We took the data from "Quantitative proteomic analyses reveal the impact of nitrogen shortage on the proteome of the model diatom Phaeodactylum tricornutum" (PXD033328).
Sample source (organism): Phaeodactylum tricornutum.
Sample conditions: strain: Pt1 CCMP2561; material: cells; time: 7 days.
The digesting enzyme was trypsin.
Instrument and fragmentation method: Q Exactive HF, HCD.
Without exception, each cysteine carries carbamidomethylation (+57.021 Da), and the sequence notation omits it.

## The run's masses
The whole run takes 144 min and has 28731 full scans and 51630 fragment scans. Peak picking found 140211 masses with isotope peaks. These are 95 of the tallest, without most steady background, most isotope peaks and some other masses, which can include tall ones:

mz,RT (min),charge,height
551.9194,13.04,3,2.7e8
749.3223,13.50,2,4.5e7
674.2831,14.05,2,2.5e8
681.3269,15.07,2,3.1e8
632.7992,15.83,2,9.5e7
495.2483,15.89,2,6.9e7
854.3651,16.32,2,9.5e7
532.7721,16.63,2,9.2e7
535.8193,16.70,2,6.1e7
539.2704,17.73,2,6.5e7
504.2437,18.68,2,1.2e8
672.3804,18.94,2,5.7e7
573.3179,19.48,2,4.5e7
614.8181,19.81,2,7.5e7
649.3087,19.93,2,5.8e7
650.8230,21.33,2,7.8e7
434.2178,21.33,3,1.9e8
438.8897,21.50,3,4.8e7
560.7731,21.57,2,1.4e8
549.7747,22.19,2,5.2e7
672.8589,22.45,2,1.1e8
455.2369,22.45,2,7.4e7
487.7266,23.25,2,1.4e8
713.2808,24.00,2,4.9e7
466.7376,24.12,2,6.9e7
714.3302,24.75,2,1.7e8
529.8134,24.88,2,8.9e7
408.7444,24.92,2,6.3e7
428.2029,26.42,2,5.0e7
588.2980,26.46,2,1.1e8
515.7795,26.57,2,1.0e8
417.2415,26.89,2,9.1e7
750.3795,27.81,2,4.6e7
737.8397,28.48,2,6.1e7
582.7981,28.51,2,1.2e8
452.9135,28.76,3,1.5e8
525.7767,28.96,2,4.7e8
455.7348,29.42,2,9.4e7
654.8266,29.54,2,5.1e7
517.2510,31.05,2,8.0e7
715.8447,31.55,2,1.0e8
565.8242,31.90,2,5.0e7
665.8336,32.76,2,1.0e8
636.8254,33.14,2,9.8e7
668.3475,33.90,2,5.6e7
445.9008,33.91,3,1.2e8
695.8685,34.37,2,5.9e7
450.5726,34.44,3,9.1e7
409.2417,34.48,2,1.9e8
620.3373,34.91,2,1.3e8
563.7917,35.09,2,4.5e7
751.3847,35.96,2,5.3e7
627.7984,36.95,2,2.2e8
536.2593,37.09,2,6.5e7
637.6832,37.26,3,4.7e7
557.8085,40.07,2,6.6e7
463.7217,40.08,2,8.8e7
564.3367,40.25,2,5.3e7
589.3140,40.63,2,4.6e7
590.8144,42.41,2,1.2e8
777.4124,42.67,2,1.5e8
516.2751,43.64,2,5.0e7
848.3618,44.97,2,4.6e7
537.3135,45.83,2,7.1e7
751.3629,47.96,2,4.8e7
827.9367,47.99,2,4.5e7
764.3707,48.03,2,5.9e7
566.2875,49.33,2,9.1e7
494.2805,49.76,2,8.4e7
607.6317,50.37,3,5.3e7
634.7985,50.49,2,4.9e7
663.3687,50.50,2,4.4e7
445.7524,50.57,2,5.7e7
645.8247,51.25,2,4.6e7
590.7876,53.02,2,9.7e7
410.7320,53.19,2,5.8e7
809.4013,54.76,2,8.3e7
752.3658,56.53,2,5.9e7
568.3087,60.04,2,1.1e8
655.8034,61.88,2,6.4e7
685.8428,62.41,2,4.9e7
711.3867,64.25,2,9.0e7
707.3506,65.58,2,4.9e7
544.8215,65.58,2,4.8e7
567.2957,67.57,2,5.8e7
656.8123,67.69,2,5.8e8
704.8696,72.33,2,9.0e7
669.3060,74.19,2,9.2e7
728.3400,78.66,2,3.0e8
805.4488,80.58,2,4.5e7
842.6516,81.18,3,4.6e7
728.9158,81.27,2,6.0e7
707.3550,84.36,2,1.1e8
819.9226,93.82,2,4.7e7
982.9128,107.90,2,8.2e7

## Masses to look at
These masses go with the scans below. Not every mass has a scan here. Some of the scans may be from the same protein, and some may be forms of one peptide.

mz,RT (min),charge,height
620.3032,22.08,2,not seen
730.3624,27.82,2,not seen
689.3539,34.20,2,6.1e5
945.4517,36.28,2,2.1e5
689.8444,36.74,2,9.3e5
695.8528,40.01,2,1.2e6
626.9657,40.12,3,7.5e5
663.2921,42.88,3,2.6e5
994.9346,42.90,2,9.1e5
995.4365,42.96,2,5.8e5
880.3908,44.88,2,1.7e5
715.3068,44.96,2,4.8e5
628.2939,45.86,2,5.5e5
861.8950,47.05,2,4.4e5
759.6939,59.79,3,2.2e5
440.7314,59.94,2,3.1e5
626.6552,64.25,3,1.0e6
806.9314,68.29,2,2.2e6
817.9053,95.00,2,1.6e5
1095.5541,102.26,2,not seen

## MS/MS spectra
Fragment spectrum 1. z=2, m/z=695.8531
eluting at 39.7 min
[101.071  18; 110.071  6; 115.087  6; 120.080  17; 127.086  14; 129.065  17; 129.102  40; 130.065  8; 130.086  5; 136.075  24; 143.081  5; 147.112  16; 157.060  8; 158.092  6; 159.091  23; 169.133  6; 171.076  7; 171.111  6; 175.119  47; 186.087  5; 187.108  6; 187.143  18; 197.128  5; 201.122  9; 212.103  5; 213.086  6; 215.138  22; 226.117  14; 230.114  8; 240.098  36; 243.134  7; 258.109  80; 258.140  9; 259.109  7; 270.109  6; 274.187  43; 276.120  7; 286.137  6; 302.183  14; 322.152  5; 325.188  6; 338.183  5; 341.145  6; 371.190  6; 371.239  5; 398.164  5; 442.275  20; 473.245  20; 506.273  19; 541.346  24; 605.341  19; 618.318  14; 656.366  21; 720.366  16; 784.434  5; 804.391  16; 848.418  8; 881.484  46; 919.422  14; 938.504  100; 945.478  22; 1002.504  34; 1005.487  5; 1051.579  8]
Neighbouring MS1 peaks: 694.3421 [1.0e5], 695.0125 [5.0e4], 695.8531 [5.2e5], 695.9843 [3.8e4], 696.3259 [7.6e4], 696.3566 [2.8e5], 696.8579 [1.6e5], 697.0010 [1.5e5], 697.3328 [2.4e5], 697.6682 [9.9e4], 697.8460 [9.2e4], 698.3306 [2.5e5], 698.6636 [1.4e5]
Proposed peptide: SSTLGPQDVALM[Oxidation]R
Confidence: secure
Interpreted peaks:
175.119  y_1
322.152  y_2
506.273  y_4
605.341  y_5
720.366  y_6
848.418  y_7
945.478  y_8
473.245  y_8(2+)
1002.504  y_9
276.120  b_3
158.092  y_1-NH3
371.239  y_3-CH4SO
442.275  y_4-CH4SO
541.346  y_5-CH4SO
656.366  y_6-CH4SO
881.484  y_8-CH4SO
938.504  y_9-CH4SO
1051.579  y_10-CH4SO
157.060  b_2-H2O
258.109  b_3-H2O
371.190  b_4-H2O
286.137  internal DVA
341.145  internal PQD
398.164  internal GPQD
101.071  immonium Q

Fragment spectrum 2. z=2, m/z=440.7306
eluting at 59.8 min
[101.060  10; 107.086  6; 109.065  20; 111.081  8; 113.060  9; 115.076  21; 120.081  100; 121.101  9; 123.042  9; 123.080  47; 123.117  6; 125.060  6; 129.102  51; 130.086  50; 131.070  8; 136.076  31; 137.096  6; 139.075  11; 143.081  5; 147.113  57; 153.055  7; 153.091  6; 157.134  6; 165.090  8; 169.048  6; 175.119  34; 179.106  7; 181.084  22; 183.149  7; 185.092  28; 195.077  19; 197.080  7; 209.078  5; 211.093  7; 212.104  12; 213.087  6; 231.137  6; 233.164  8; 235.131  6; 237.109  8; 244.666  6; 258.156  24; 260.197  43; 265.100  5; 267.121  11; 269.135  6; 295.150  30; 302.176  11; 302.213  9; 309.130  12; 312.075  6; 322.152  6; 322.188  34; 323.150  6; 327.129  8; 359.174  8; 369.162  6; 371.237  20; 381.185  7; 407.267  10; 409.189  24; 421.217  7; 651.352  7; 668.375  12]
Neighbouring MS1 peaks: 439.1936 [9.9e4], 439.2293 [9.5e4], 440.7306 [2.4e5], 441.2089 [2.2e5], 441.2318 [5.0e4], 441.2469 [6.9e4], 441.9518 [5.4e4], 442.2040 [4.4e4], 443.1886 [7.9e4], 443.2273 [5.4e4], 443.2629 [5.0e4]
Proposed peptide: DPNFFLK
Confidence: probable
Interpreted peaks:
147.113  y_1
260.197  y_2
407.267  y_3
668.375  y_5
213.087  b_2
327.129  b_3
129.102  y_1-H2O
130.086  y_1-NH3
651.352  y_5-NH3
195.077  b_2-H2O
185.092  a_2
359.174  internal PNF
409.189  internal NFF
120.081  immonium F

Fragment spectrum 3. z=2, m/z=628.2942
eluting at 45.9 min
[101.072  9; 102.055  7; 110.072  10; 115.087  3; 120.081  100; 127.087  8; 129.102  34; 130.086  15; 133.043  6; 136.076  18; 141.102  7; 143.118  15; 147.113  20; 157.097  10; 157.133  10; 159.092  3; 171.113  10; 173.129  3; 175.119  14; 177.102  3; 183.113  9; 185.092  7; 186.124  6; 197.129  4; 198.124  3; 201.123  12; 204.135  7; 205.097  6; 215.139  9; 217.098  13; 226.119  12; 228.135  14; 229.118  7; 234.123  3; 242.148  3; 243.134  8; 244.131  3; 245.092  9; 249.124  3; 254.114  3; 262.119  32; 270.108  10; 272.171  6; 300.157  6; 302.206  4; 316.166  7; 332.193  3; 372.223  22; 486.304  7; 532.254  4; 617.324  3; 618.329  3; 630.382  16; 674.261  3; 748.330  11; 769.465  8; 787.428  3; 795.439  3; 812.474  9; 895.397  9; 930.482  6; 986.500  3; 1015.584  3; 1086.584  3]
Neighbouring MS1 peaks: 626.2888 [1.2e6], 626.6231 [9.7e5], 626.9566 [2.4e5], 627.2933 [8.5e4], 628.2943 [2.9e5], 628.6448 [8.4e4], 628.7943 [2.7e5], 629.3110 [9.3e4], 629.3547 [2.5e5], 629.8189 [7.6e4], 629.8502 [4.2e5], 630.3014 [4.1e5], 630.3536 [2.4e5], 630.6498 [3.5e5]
Proposed peptide: FNVFTDCPQK
Confidence: secure
Interpreted peaks:
147.113  y_1
372.223  y_3
532.254  y_4
748.330  y_6
895.397  y_7
262.119  b_2
129.102  y_1-H2O
130.086  y_1-NH3
245.092  b_2-NH3
234.123  a_2
101.072  immonium Q
120.081  immonium F
133.043  immonium C(cam)

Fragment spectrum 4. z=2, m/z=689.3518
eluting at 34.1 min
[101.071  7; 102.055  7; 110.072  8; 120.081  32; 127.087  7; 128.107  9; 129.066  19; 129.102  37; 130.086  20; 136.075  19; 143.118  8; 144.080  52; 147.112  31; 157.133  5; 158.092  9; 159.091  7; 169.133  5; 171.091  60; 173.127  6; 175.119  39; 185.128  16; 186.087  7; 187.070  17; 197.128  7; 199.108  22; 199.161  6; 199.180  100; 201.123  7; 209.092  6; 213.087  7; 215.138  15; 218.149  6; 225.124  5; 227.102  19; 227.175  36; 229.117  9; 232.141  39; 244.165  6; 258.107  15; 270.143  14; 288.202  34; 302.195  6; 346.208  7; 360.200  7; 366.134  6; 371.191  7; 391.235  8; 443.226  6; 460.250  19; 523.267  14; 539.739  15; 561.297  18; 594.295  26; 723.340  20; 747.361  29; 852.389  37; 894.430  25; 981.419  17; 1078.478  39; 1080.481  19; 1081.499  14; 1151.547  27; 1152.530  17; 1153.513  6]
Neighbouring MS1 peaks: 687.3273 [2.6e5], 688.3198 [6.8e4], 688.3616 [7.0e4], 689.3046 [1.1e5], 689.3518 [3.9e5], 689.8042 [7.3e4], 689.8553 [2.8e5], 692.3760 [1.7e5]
Proposed peptide: LIAGEFGETNGAAK
Confidence: secure
Interpreted peaks:
147.112  y_1
218.149  y_2
346.208  y_4
460.250  y_5
561.297  y_6
747.361  y_8
894.430  y_9
227.175  b_2
129.102  y_1-H2O
130.086  y_1-NH3
201.123  y_2-NH3
443.226  y_5-NH3
199.180  a_2
258.107  internal AGE
371.191  internal IAGE
102.055  immonium E
120.081  immonium F

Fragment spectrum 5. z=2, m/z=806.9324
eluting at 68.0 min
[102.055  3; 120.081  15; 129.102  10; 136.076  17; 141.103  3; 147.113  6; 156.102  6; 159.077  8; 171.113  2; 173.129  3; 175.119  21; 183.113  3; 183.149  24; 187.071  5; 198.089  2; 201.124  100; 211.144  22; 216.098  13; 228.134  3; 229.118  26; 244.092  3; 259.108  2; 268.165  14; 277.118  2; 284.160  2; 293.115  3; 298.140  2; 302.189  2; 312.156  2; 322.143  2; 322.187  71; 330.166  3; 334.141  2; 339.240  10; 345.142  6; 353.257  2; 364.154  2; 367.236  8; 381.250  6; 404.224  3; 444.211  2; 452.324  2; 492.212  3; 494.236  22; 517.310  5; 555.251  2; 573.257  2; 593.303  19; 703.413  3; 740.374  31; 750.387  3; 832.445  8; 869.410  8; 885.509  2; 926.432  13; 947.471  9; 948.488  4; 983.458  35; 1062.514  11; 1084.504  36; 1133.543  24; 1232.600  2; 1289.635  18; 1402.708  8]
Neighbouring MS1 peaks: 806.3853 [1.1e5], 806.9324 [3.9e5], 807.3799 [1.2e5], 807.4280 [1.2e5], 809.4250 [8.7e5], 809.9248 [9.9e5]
Proposed peptide: LPLGVADDESVLGTAR
Confidence: secure
Interpreted peaks:
175.119  y_1
404.224  y_4
517.310  y_5
703.413  y_7
832.445  y_8
947.471  y_9
1062.514  y_10
1133.543  y_11
1232.600  y_12
1289.635  y_13
1402.708  y_14
750.387  y_15(2+)
211.144  b_2
381.250  b_4
183.149  a_2
353.257  a_4
228.134  internal GVA
268.165  internal PLG
367.236  internal PLGV
102.055  immonium E

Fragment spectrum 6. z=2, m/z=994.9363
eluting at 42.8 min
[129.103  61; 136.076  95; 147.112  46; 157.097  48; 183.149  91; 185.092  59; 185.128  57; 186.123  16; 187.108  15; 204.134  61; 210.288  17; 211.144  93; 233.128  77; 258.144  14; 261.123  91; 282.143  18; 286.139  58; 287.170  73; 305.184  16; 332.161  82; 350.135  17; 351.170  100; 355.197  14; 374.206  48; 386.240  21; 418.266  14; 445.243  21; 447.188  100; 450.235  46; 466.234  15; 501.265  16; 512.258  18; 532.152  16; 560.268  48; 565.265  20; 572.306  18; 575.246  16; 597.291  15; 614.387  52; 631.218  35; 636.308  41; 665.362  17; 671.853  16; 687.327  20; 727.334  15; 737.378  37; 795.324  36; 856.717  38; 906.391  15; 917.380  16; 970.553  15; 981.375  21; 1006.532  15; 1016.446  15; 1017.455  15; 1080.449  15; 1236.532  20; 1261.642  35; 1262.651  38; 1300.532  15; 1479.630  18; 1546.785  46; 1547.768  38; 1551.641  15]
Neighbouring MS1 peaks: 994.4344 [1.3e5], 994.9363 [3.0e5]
Proposed peptide: LPYADQGYVDDDADVM[Oxidation]GK selected as M+1
Confidence: secure
Interpreted peaks:
147.112  y_1
204.134  y_2
351.170  y_3
450.235  y_4
565.265  y_5
636.308  y_6
981.375  y_9
1080.449  y_10
1300.532  y_12
211.144  b_2
374.206  b_3
445.243  b_4
560.268  b_5
129.103  y_1-H2O
186.123  y_2-H2O
187.108  y_2-NH3
287.170  y_3-CH4SO
386.240  y_4-CH4SO
501.265  y_5-CH4SO
572.306  y_6-CH4SO
687.327  y_7-CH4SO
917.380  y_9-CH4SO
1016.446  y_10-CH4SO
1236.532  y_12-CH4SO
727.334  b_7-H2O
183.149  a_2
286.139  internal ADV
332.161  internal PYA
350.135  internal YAD
447.188  internal PYAD
575.246  internal PYADQ
136.076  immonium Y
1017.455  y_10-CH4SO M+1

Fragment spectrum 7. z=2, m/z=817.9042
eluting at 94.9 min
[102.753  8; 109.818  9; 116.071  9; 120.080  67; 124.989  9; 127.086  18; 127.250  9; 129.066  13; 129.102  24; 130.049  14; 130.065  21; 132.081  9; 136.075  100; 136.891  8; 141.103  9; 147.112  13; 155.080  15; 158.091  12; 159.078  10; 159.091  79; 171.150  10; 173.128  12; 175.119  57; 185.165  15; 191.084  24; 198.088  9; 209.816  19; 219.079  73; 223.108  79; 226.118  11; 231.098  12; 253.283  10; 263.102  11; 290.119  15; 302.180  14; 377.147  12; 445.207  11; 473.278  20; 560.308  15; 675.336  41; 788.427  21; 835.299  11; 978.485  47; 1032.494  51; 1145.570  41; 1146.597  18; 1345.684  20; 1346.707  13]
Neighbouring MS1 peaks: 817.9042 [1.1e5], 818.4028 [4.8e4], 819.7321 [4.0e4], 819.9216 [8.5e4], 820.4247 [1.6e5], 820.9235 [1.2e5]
Proposed peptide: M[Oxidation]AASLLDELSDLQGR
Confidence: secure
Interpreted peaks:
175.119  y_1
473.278  y_4
675.336  y_6
788.427  y_7
1032.494  y_9
1145.570  y_10
1345.684  y_12
219.079  b_2
290.119  b_3
377.147  b_4
158.091  y_1-NH3
155.080  b_2-CH4SO
226.118  b_3-CH4SO
191.084  a_2

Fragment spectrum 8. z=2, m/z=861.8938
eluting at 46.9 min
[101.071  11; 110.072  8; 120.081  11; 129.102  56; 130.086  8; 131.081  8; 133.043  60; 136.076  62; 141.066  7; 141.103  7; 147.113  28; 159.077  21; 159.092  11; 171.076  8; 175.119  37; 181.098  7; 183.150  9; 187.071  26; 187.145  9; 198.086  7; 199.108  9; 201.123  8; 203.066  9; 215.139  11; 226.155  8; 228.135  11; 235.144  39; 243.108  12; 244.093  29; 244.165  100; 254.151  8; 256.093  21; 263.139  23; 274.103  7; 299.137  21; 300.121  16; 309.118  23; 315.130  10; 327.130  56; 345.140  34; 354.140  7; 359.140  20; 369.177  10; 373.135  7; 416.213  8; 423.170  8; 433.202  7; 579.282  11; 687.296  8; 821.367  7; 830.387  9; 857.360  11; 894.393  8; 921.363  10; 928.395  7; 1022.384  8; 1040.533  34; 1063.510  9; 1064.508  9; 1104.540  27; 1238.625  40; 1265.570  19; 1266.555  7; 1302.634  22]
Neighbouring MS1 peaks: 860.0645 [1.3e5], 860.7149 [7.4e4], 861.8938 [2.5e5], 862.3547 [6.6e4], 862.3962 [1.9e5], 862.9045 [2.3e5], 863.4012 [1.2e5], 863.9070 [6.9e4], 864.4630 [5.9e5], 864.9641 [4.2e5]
Proposed peptide: ADGTISDLENQYGDPK
Confidence: secure
Interpreted peaks:
147.113  y_1
244.165  y_2
416.213  y_4
579.282  y_5
821.367  y_7
1063.510  y_9
1265.570  y_11
187.071  b_2
244.093  b_3
345.140  b_4
129.102  y_1-H2O
130.086  y_1-NH3
226.155  y_2-H2O
327.130  b_4-H2O
159.077  a_2
256.093  internal DGT-H2O
274.103  internal DGT
101.071  immonium Q
136.076  immonium Y
1064.508  y_9 M+1

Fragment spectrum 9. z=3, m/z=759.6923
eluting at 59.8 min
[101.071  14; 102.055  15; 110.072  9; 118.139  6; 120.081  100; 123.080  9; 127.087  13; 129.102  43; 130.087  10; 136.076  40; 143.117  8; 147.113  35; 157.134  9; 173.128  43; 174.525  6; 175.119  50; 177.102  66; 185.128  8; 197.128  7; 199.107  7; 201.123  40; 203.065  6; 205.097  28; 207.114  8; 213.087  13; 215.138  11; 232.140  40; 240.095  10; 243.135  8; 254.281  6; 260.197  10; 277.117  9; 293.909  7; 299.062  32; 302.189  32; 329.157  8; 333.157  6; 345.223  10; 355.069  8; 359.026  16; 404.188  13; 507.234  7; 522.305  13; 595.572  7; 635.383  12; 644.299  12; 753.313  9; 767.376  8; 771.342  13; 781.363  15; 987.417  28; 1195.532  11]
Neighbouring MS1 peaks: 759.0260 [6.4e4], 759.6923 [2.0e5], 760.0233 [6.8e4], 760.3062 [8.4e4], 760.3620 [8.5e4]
Proposed peptide: GFETVTVAFQGEVEHHDSTGK selected as M+2
Confidence: probable
Interpreted peaks:
147.113  y_1
644.299  y_6
781.363  y_7
1195.532  y_11
205.097  b_2
129.102  y_1-H2O
130.087  y_1-NH3
177.102  a_2
333.157  internal FQG
101.071  immonium Q
102.055  immonium E
110.072  immonium H
120.081  immonium F

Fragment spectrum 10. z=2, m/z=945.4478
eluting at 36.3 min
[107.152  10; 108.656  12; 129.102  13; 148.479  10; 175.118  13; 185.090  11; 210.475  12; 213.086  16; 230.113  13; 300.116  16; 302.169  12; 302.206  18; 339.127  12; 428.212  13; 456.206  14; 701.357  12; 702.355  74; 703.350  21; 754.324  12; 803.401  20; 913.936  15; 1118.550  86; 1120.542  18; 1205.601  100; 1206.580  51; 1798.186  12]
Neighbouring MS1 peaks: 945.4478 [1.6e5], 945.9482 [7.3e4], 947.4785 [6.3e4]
Proposed peptide: GATPDSGVSPFATPQSQSR
Confidence: probable
Interpreted peaks:
175.118  y_1
702.355  y_6
803.401  y_7
1118.550  y_10
1205.601  y_11
230.113  b_3
754.324  b_9-H2O
185.090  internal SP
213.086  internal PD
300.116  internal PDS
456.206  internal PDSGV

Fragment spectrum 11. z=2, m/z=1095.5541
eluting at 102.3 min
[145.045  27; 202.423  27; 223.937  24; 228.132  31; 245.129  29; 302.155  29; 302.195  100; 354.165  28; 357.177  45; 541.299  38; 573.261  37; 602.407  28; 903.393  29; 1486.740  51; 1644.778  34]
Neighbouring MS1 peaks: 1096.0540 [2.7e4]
Proposed peptide: VQELAVPFQGDELEDM[Oxidation]LLK
Confidence: uncertain
Interpreted peaks:
228.132  b_2
357.177  b_3
541.299  b_5
1486.740  y_13-CH4SO

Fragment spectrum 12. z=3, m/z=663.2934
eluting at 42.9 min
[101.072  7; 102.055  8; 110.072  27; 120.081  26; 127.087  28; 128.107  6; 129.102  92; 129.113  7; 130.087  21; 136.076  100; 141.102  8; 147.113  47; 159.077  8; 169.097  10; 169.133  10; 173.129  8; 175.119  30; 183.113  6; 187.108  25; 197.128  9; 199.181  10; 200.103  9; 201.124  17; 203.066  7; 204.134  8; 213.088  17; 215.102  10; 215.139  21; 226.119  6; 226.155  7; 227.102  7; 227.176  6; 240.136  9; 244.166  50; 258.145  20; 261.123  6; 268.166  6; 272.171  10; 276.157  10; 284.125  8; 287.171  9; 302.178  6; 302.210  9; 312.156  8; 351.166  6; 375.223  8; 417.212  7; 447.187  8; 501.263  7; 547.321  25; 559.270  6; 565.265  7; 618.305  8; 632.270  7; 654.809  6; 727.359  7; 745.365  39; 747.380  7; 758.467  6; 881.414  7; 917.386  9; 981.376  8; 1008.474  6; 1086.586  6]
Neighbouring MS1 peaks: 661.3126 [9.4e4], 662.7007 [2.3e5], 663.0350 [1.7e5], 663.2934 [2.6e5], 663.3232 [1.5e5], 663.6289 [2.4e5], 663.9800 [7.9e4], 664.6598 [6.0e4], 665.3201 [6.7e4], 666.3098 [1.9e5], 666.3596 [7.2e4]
Proposed peptide: LPYADQGYVDDDADVM[Oxidation]GK
Confidence: favoured
Interpreted peaks:
147.113  y_1
204.134  y_2
351.166  y_3
565.265  y_5
981.376  y_9
745.365  b_7
129.102  y_1-H2O
130.087  y_1-NH3
187.108  y_2-NH3
287.171  y_3-CH4SO
501.263  y_5-CH4SO
917.386  y_9-CH4SO
447.187  internal PYAD
632.270  internal PYADQG
101.072  immonium Q
136.076  immonium Y

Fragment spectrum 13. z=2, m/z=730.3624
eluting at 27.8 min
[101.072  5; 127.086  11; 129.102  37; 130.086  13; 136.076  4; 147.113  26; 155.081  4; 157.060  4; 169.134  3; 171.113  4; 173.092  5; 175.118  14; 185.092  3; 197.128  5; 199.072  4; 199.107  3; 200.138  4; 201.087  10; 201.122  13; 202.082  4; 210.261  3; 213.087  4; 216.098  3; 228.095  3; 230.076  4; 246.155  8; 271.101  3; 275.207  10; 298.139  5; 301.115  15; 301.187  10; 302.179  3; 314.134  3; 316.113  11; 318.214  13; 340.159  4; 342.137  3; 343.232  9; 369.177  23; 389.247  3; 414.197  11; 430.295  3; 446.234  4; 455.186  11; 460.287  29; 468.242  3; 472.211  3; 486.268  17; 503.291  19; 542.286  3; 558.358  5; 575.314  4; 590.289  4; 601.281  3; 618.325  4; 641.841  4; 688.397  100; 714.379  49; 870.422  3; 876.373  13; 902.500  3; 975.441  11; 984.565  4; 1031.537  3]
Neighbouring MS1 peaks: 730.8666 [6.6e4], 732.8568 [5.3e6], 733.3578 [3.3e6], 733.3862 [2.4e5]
Proposed peptide: AEDIETNQEVAIK
Confidence: uncertain
Interpreted peaks:
147.113  y_1
902.500  y_8
1031.537  y_9
201.087  b_2
316.113  b_3
129.102  y_1-H2O
130.086  y_1-NH3
173.092  a_2
101.072  immonium Q

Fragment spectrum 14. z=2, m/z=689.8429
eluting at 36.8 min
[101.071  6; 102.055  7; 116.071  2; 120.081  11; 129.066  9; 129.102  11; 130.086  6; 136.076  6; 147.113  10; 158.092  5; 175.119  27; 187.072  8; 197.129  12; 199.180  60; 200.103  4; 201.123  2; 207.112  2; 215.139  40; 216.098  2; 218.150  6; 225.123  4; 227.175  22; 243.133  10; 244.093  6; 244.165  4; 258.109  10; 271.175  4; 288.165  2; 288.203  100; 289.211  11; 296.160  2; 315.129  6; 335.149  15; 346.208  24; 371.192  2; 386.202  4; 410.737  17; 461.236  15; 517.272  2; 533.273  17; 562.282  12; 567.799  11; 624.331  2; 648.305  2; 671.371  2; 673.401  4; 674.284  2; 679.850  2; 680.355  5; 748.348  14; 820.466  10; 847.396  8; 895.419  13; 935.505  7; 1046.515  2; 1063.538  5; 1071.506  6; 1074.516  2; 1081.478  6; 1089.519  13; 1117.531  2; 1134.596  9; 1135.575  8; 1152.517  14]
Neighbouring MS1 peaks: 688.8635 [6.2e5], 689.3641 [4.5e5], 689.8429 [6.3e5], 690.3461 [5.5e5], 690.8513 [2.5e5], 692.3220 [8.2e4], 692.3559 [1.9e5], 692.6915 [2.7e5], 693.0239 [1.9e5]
Compared with scan 4, the neutral mass is about 0.98 Da heavier. The peaks in common include scan 4's b_2, y_1, y_2 and y_4. Moved by the same mass: that scan's y_5 to 461.236, y_6 to 562.282, y_8 to 748.348, y_9 to 895.419.
Proposed peptide: LIAGEFGETN[Deamidated]GAAK
Confidence: secure
Interpreted peaks:
147.113  y_1
218.150  y_2
346.208  y_4
461.236  y_5
562.282  y_6
748.348  y_8
895.419  y_9
1081.478  y_11
1152.517  y_12
227.175  b_2
129.102  y_1-H2O
130.086  y_1-NH3
201.123  y_2-NH3
271.175  y_3-H2O
199.180  a_2
200.103  internal GAA
244.093  internal N[Deamidated]GA
258.109  internal AGE
315.129  internal N[Deamidated]GAA
371.192  internal IAGE
102.055  immonium E
120.081  immonium F

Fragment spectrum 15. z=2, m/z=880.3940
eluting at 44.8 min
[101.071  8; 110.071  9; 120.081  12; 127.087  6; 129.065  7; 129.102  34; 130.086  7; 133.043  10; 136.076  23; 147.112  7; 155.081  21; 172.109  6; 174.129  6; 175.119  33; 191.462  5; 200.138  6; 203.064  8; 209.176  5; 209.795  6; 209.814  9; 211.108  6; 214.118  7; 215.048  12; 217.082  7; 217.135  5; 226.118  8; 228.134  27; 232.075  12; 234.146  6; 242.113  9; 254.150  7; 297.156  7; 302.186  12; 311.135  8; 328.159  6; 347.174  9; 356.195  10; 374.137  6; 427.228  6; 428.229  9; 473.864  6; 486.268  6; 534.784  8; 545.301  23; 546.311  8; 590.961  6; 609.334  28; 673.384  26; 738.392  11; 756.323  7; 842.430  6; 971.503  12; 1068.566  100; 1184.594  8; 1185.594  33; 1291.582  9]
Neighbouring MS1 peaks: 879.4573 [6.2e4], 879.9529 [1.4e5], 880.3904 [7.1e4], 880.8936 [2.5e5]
Proposed peptide: ACTDEDPPTLDELQR
Confidence: probable
Interpreted peaks:
175.119  y_1
545.301  y_4
971.503  y_8
486.268  y_8(2+)
1068.566  y_9
534.784  y_9(2+)
232.075  b_2
101.071  immonium Q
133.043  immonium C(cam)

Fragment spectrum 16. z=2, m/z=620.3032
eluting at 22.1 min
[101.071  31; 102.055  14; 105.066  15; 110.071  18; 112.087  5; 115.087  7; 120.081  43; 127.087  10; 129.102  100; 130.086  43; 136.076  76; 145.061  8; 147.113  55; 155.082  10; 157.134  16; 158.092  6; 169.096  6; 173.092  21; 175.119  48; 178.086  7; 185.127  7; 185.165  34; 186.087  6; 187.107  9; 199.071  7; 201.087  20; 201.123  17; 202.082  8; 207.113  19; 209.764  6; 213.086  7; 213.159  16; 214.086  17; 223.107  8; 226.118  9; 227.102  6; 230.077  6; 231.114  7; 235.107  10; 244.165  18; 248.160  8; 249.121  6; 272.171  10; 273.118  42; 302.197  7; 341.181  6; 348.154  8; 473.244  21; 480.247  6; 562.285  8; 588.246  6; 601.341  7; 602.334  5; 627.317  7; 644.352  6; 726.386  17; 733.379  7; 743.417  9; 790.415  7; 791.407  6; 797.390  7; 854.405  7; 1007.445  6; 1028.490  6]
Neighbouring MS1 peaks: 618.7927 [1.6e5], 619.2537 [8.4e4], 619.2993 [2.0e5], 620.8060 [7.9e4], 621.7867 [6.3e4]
Proposed peptide: SGQLGPGVSYM[Oxidation]K
Confidence: probable
Interpreted peaks:
147.113  y_1
797.390  y_7
854.405  y_8
145.061  b_2
273.118  b_3
129.102  y_1-H2O
130.086  y_1-NH3
480.247  y_4-CH4SO
341.181  internal PGVS
101.071  immonium Q
136.076  immonium Y

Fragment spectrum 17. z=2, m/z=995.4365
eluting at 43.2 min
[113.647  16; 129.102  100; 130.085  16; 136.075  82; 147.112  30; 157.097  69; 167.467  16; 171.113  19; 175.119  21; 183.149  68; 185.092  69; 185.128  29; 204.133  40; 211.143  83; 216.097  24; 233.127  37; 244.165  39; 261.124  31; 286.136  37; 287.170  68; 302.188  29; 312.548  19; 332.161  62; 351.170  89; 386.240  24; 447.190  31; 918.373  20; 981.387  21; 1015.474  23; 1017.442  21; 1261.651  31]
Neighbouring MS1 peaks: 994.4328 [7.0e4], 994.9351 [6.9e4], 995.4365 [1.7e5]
Proposed peptide: LPYADQGYVDDDADVM[Oxidation]GK selected as M+2
Confidence: favoured
Interpreted peaks:
147.112  y_1
204.133  y_2
351.170  y_3
981.387  y_9
211.143  b_2
129.102  y_1-H2O
130.085  y_1-NH3
287.170  y_3-CH4SO
386.240  y_4-CH4SO
183.149  a_2
286.136  internal ADV
332.161  internal PYA
136.075  immonium Y

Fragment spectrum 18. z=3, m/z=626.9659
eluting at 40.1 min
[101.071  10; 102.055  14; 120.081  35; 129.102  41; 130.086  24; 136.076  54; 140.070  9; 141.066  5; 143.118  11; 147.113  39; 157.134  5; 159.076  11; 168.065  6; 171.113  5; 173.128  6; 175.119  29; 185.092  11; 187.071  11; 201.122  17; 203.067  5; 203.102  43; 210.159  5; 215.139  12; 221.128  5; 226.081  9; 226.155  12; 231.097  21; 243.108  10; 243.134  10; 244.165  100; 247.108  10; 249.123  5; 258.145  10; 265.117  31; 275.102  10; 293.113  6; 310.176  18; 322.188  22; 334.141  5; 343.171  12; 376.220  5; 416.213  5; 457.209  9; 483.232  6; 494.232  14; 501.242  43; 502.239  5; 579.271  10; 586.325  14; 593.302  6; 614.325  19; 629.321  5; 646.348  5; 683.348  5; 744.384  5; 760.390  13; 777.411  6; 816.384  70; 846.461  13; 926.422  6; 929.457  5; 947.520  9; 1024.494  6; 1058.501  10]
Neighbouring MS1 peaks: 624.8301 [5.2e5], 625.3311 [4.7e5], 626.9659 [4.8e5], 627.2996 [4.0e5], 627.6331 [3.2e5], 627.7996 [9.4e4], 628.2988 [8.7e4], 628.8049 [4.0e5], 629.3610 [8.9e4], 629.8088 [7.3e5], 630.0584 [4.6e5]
Compared with scan 8, this peptide measures about 156.10 Da heavier. Shared peaks include that scan's y_1, y_2, y_4 and y_5. Shifted by that mass: scan 8's b_2 to 343.171 (b_3 here), b_4 to 501.242 (b_5 here).
Proposed peptide: RADGTISDLENQYGDPK
Confidence: secure
Interpreted peaks:
147.113  y_1
244.165  y_2
416.213  y_4
579.271  y_5
343.171  b_3
501.242  b_5
614.325  b_6
816.384  b_8
1058.501  b_10
129.102  y_1-H2O
130.086  y_1-NH3
226.155  y_2-H2O
483.232  b_5-H2O
683.348  b_7-H2O
586.325  a_6
141.066  internal GT-H2O
159.076  internal GT
173.128  internal IS-CO
187.071  internal AD
201.122  internal IS
203.067  internal SD
215.139  internal TI
243.108  internal NQ
243.134  internal LE
101.071  immonium Q
102.055  immonium E
136.076  immonium Y

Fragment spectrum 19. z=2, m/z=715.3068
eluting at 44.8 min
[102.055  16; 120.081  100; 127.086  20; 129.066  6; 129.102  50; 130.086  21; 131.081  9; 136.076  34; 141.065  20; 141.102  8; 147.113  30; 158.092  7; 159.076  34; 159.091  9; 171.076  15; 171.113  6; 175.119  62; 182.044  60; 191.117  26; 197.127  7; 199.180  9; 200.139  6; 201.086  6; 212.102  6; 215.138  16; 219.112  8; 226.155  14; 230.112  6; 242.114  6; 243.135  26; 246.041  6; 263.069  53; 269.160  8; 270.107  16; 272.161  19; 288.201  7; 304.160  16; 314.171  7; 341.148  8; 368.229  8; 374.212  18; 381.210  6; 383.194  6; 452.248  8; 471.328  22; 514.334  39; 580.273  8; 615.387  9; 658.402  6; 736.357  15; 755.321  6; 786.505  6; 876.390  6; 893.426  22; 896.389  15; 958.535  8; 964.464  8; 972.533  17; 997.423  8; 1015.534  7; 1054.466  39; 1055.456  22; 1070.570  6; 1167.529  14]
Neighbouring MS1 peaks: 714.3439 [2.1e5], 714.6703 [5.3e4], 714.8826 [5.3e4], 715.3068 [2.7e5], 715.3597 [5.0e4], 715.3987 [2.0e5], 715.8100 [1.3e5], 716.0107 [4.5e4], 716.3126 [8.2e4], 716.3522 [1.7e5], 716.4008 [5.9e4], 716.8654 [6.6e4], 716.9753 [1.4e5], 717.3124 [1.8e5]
Proposed peptide: DM[Oxidation]LGTCGVFEER
Confidence: secure
Interpreted peaks:
175.119  y_1
304.160  y_2
580.273  y_4
736.357  y_6
896.389  y_7
1054.466  y_9
1167.529  y_10
263.069  b_2
997.423  b_9
158.092  y_1-NH3
272.161  internal LGT
102.055  immonium E
120.081  immonium F

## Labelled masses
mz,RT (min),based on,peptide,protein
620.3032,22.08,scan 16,SGQLGPGVSYM[Oxidation]K,T-complex protein 1 subunit eta (B7G279)
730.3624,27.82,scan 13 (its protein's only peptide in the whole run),AEDIETNQEVAIK (uncertain),"Protein kinase domain-containing protein (A0A8J9ST46), if the peptide is right (rests on one peptide)"
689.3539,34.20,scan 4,LIAGEFGETNGAAK,Pirin (B7FQ23)
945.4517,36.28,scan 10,GATPDSGVSPFATPQSQSR,Transcription elongation factor SPT5 (B7G376)
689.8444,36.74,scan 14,LIAGEFGETN[Deamidated]GAAK,Pirin (B7FQ23)
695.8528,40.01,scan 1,SSTLGPQDVALM[Oxidation]R,Pirin (B7FQ23)
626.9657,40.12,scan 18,RADGTISDLENQYGDPK,Uncharacterized protein (B7FWS1)
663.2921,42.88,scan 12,LPYADQGYVDDDADVM[Oxidation]GK (uncertain),"Uncharacterized protein (B7FWS1), if the peptide is right"
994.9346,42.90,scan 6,LPYADQGYVDDDADVM[Oxidation]GK selected as M+1,Uncharacterized protein (B7FWS1)
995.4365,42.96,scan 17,LPYADQGYVDDDADVM[Oxidation]GK selected as M+2 (uncertain),"Uncharacterized protein (B7FWS1), if the peptide is right"
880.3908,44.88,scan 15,ACTDEDPPTLDELQR,Transcription elongation factor SPT5 (B7G376)
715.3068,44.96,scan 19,DM[Oxidation]LGTCGVFEER,T-complex protein 1 subunit eta (B7G279)
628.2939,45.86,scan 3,FNVFTDCPQK,T-complex protein 1 subunit eta (B7G279)
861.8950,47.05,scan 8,ADGTISDLENQYGDPK,Uncharacterized protein (B7FWS1)
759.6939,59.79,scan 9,GFETVTVAFQGEVEHHDSTGK selected as M+2,Pirin (B7FQ23)
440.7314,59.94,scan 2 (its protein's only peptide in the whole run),DPNFFLK,Hikeshi-like domain-containing protein (A0A8J9TGP2) (rests on one peptide)
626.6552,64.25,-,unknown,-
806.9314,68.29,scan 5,LPLGVADDESVLGTAR,Pirin (B7FQ23)
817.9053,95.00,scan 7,M[Oxidation]AASLLDELSDLQGR,Transcription elongation factor SPT5 (B7G376)
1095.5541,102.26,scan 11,VQELAVPFQGDELEDM[Oxidation]LLK (uncertain),"T-complex protein 1 subunit eta (B7G279), if the peptide is right"

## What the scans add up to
- Scans 1, 4, 5, 9 and 14: 4 peptides of Pirin (PHATRDRAFT_42930, B7FQ23). These scans cover residues 73-93, 161-190 and 241-253 of its 311 residues.
- Scans 3, 16 and 19: 3 peptides of T-complex protein 1 subunit eta (PHATRDRAFT_37131, B7G279). These scans cover residues 339-350, 357-366 and 561-572 of its 577 residues. Scan 11 may belong here too.
- Scans 6, 8 and 18: 3 peptides of Uncharacterized protein (PHATRDRAFT_34815, B7FWS1). These scans cover residues 114-130 and 164-181 of its 217 residues. Scans 12 and 17 may belong here too.
- Scans 7, 10 and 15: 3 peptides of Transcription elongation factor SPT5 (PHATRDRAFT_47388, B7G376). These scans cover residues 416-430, 452-466 and 730-748 of its 1057 residues.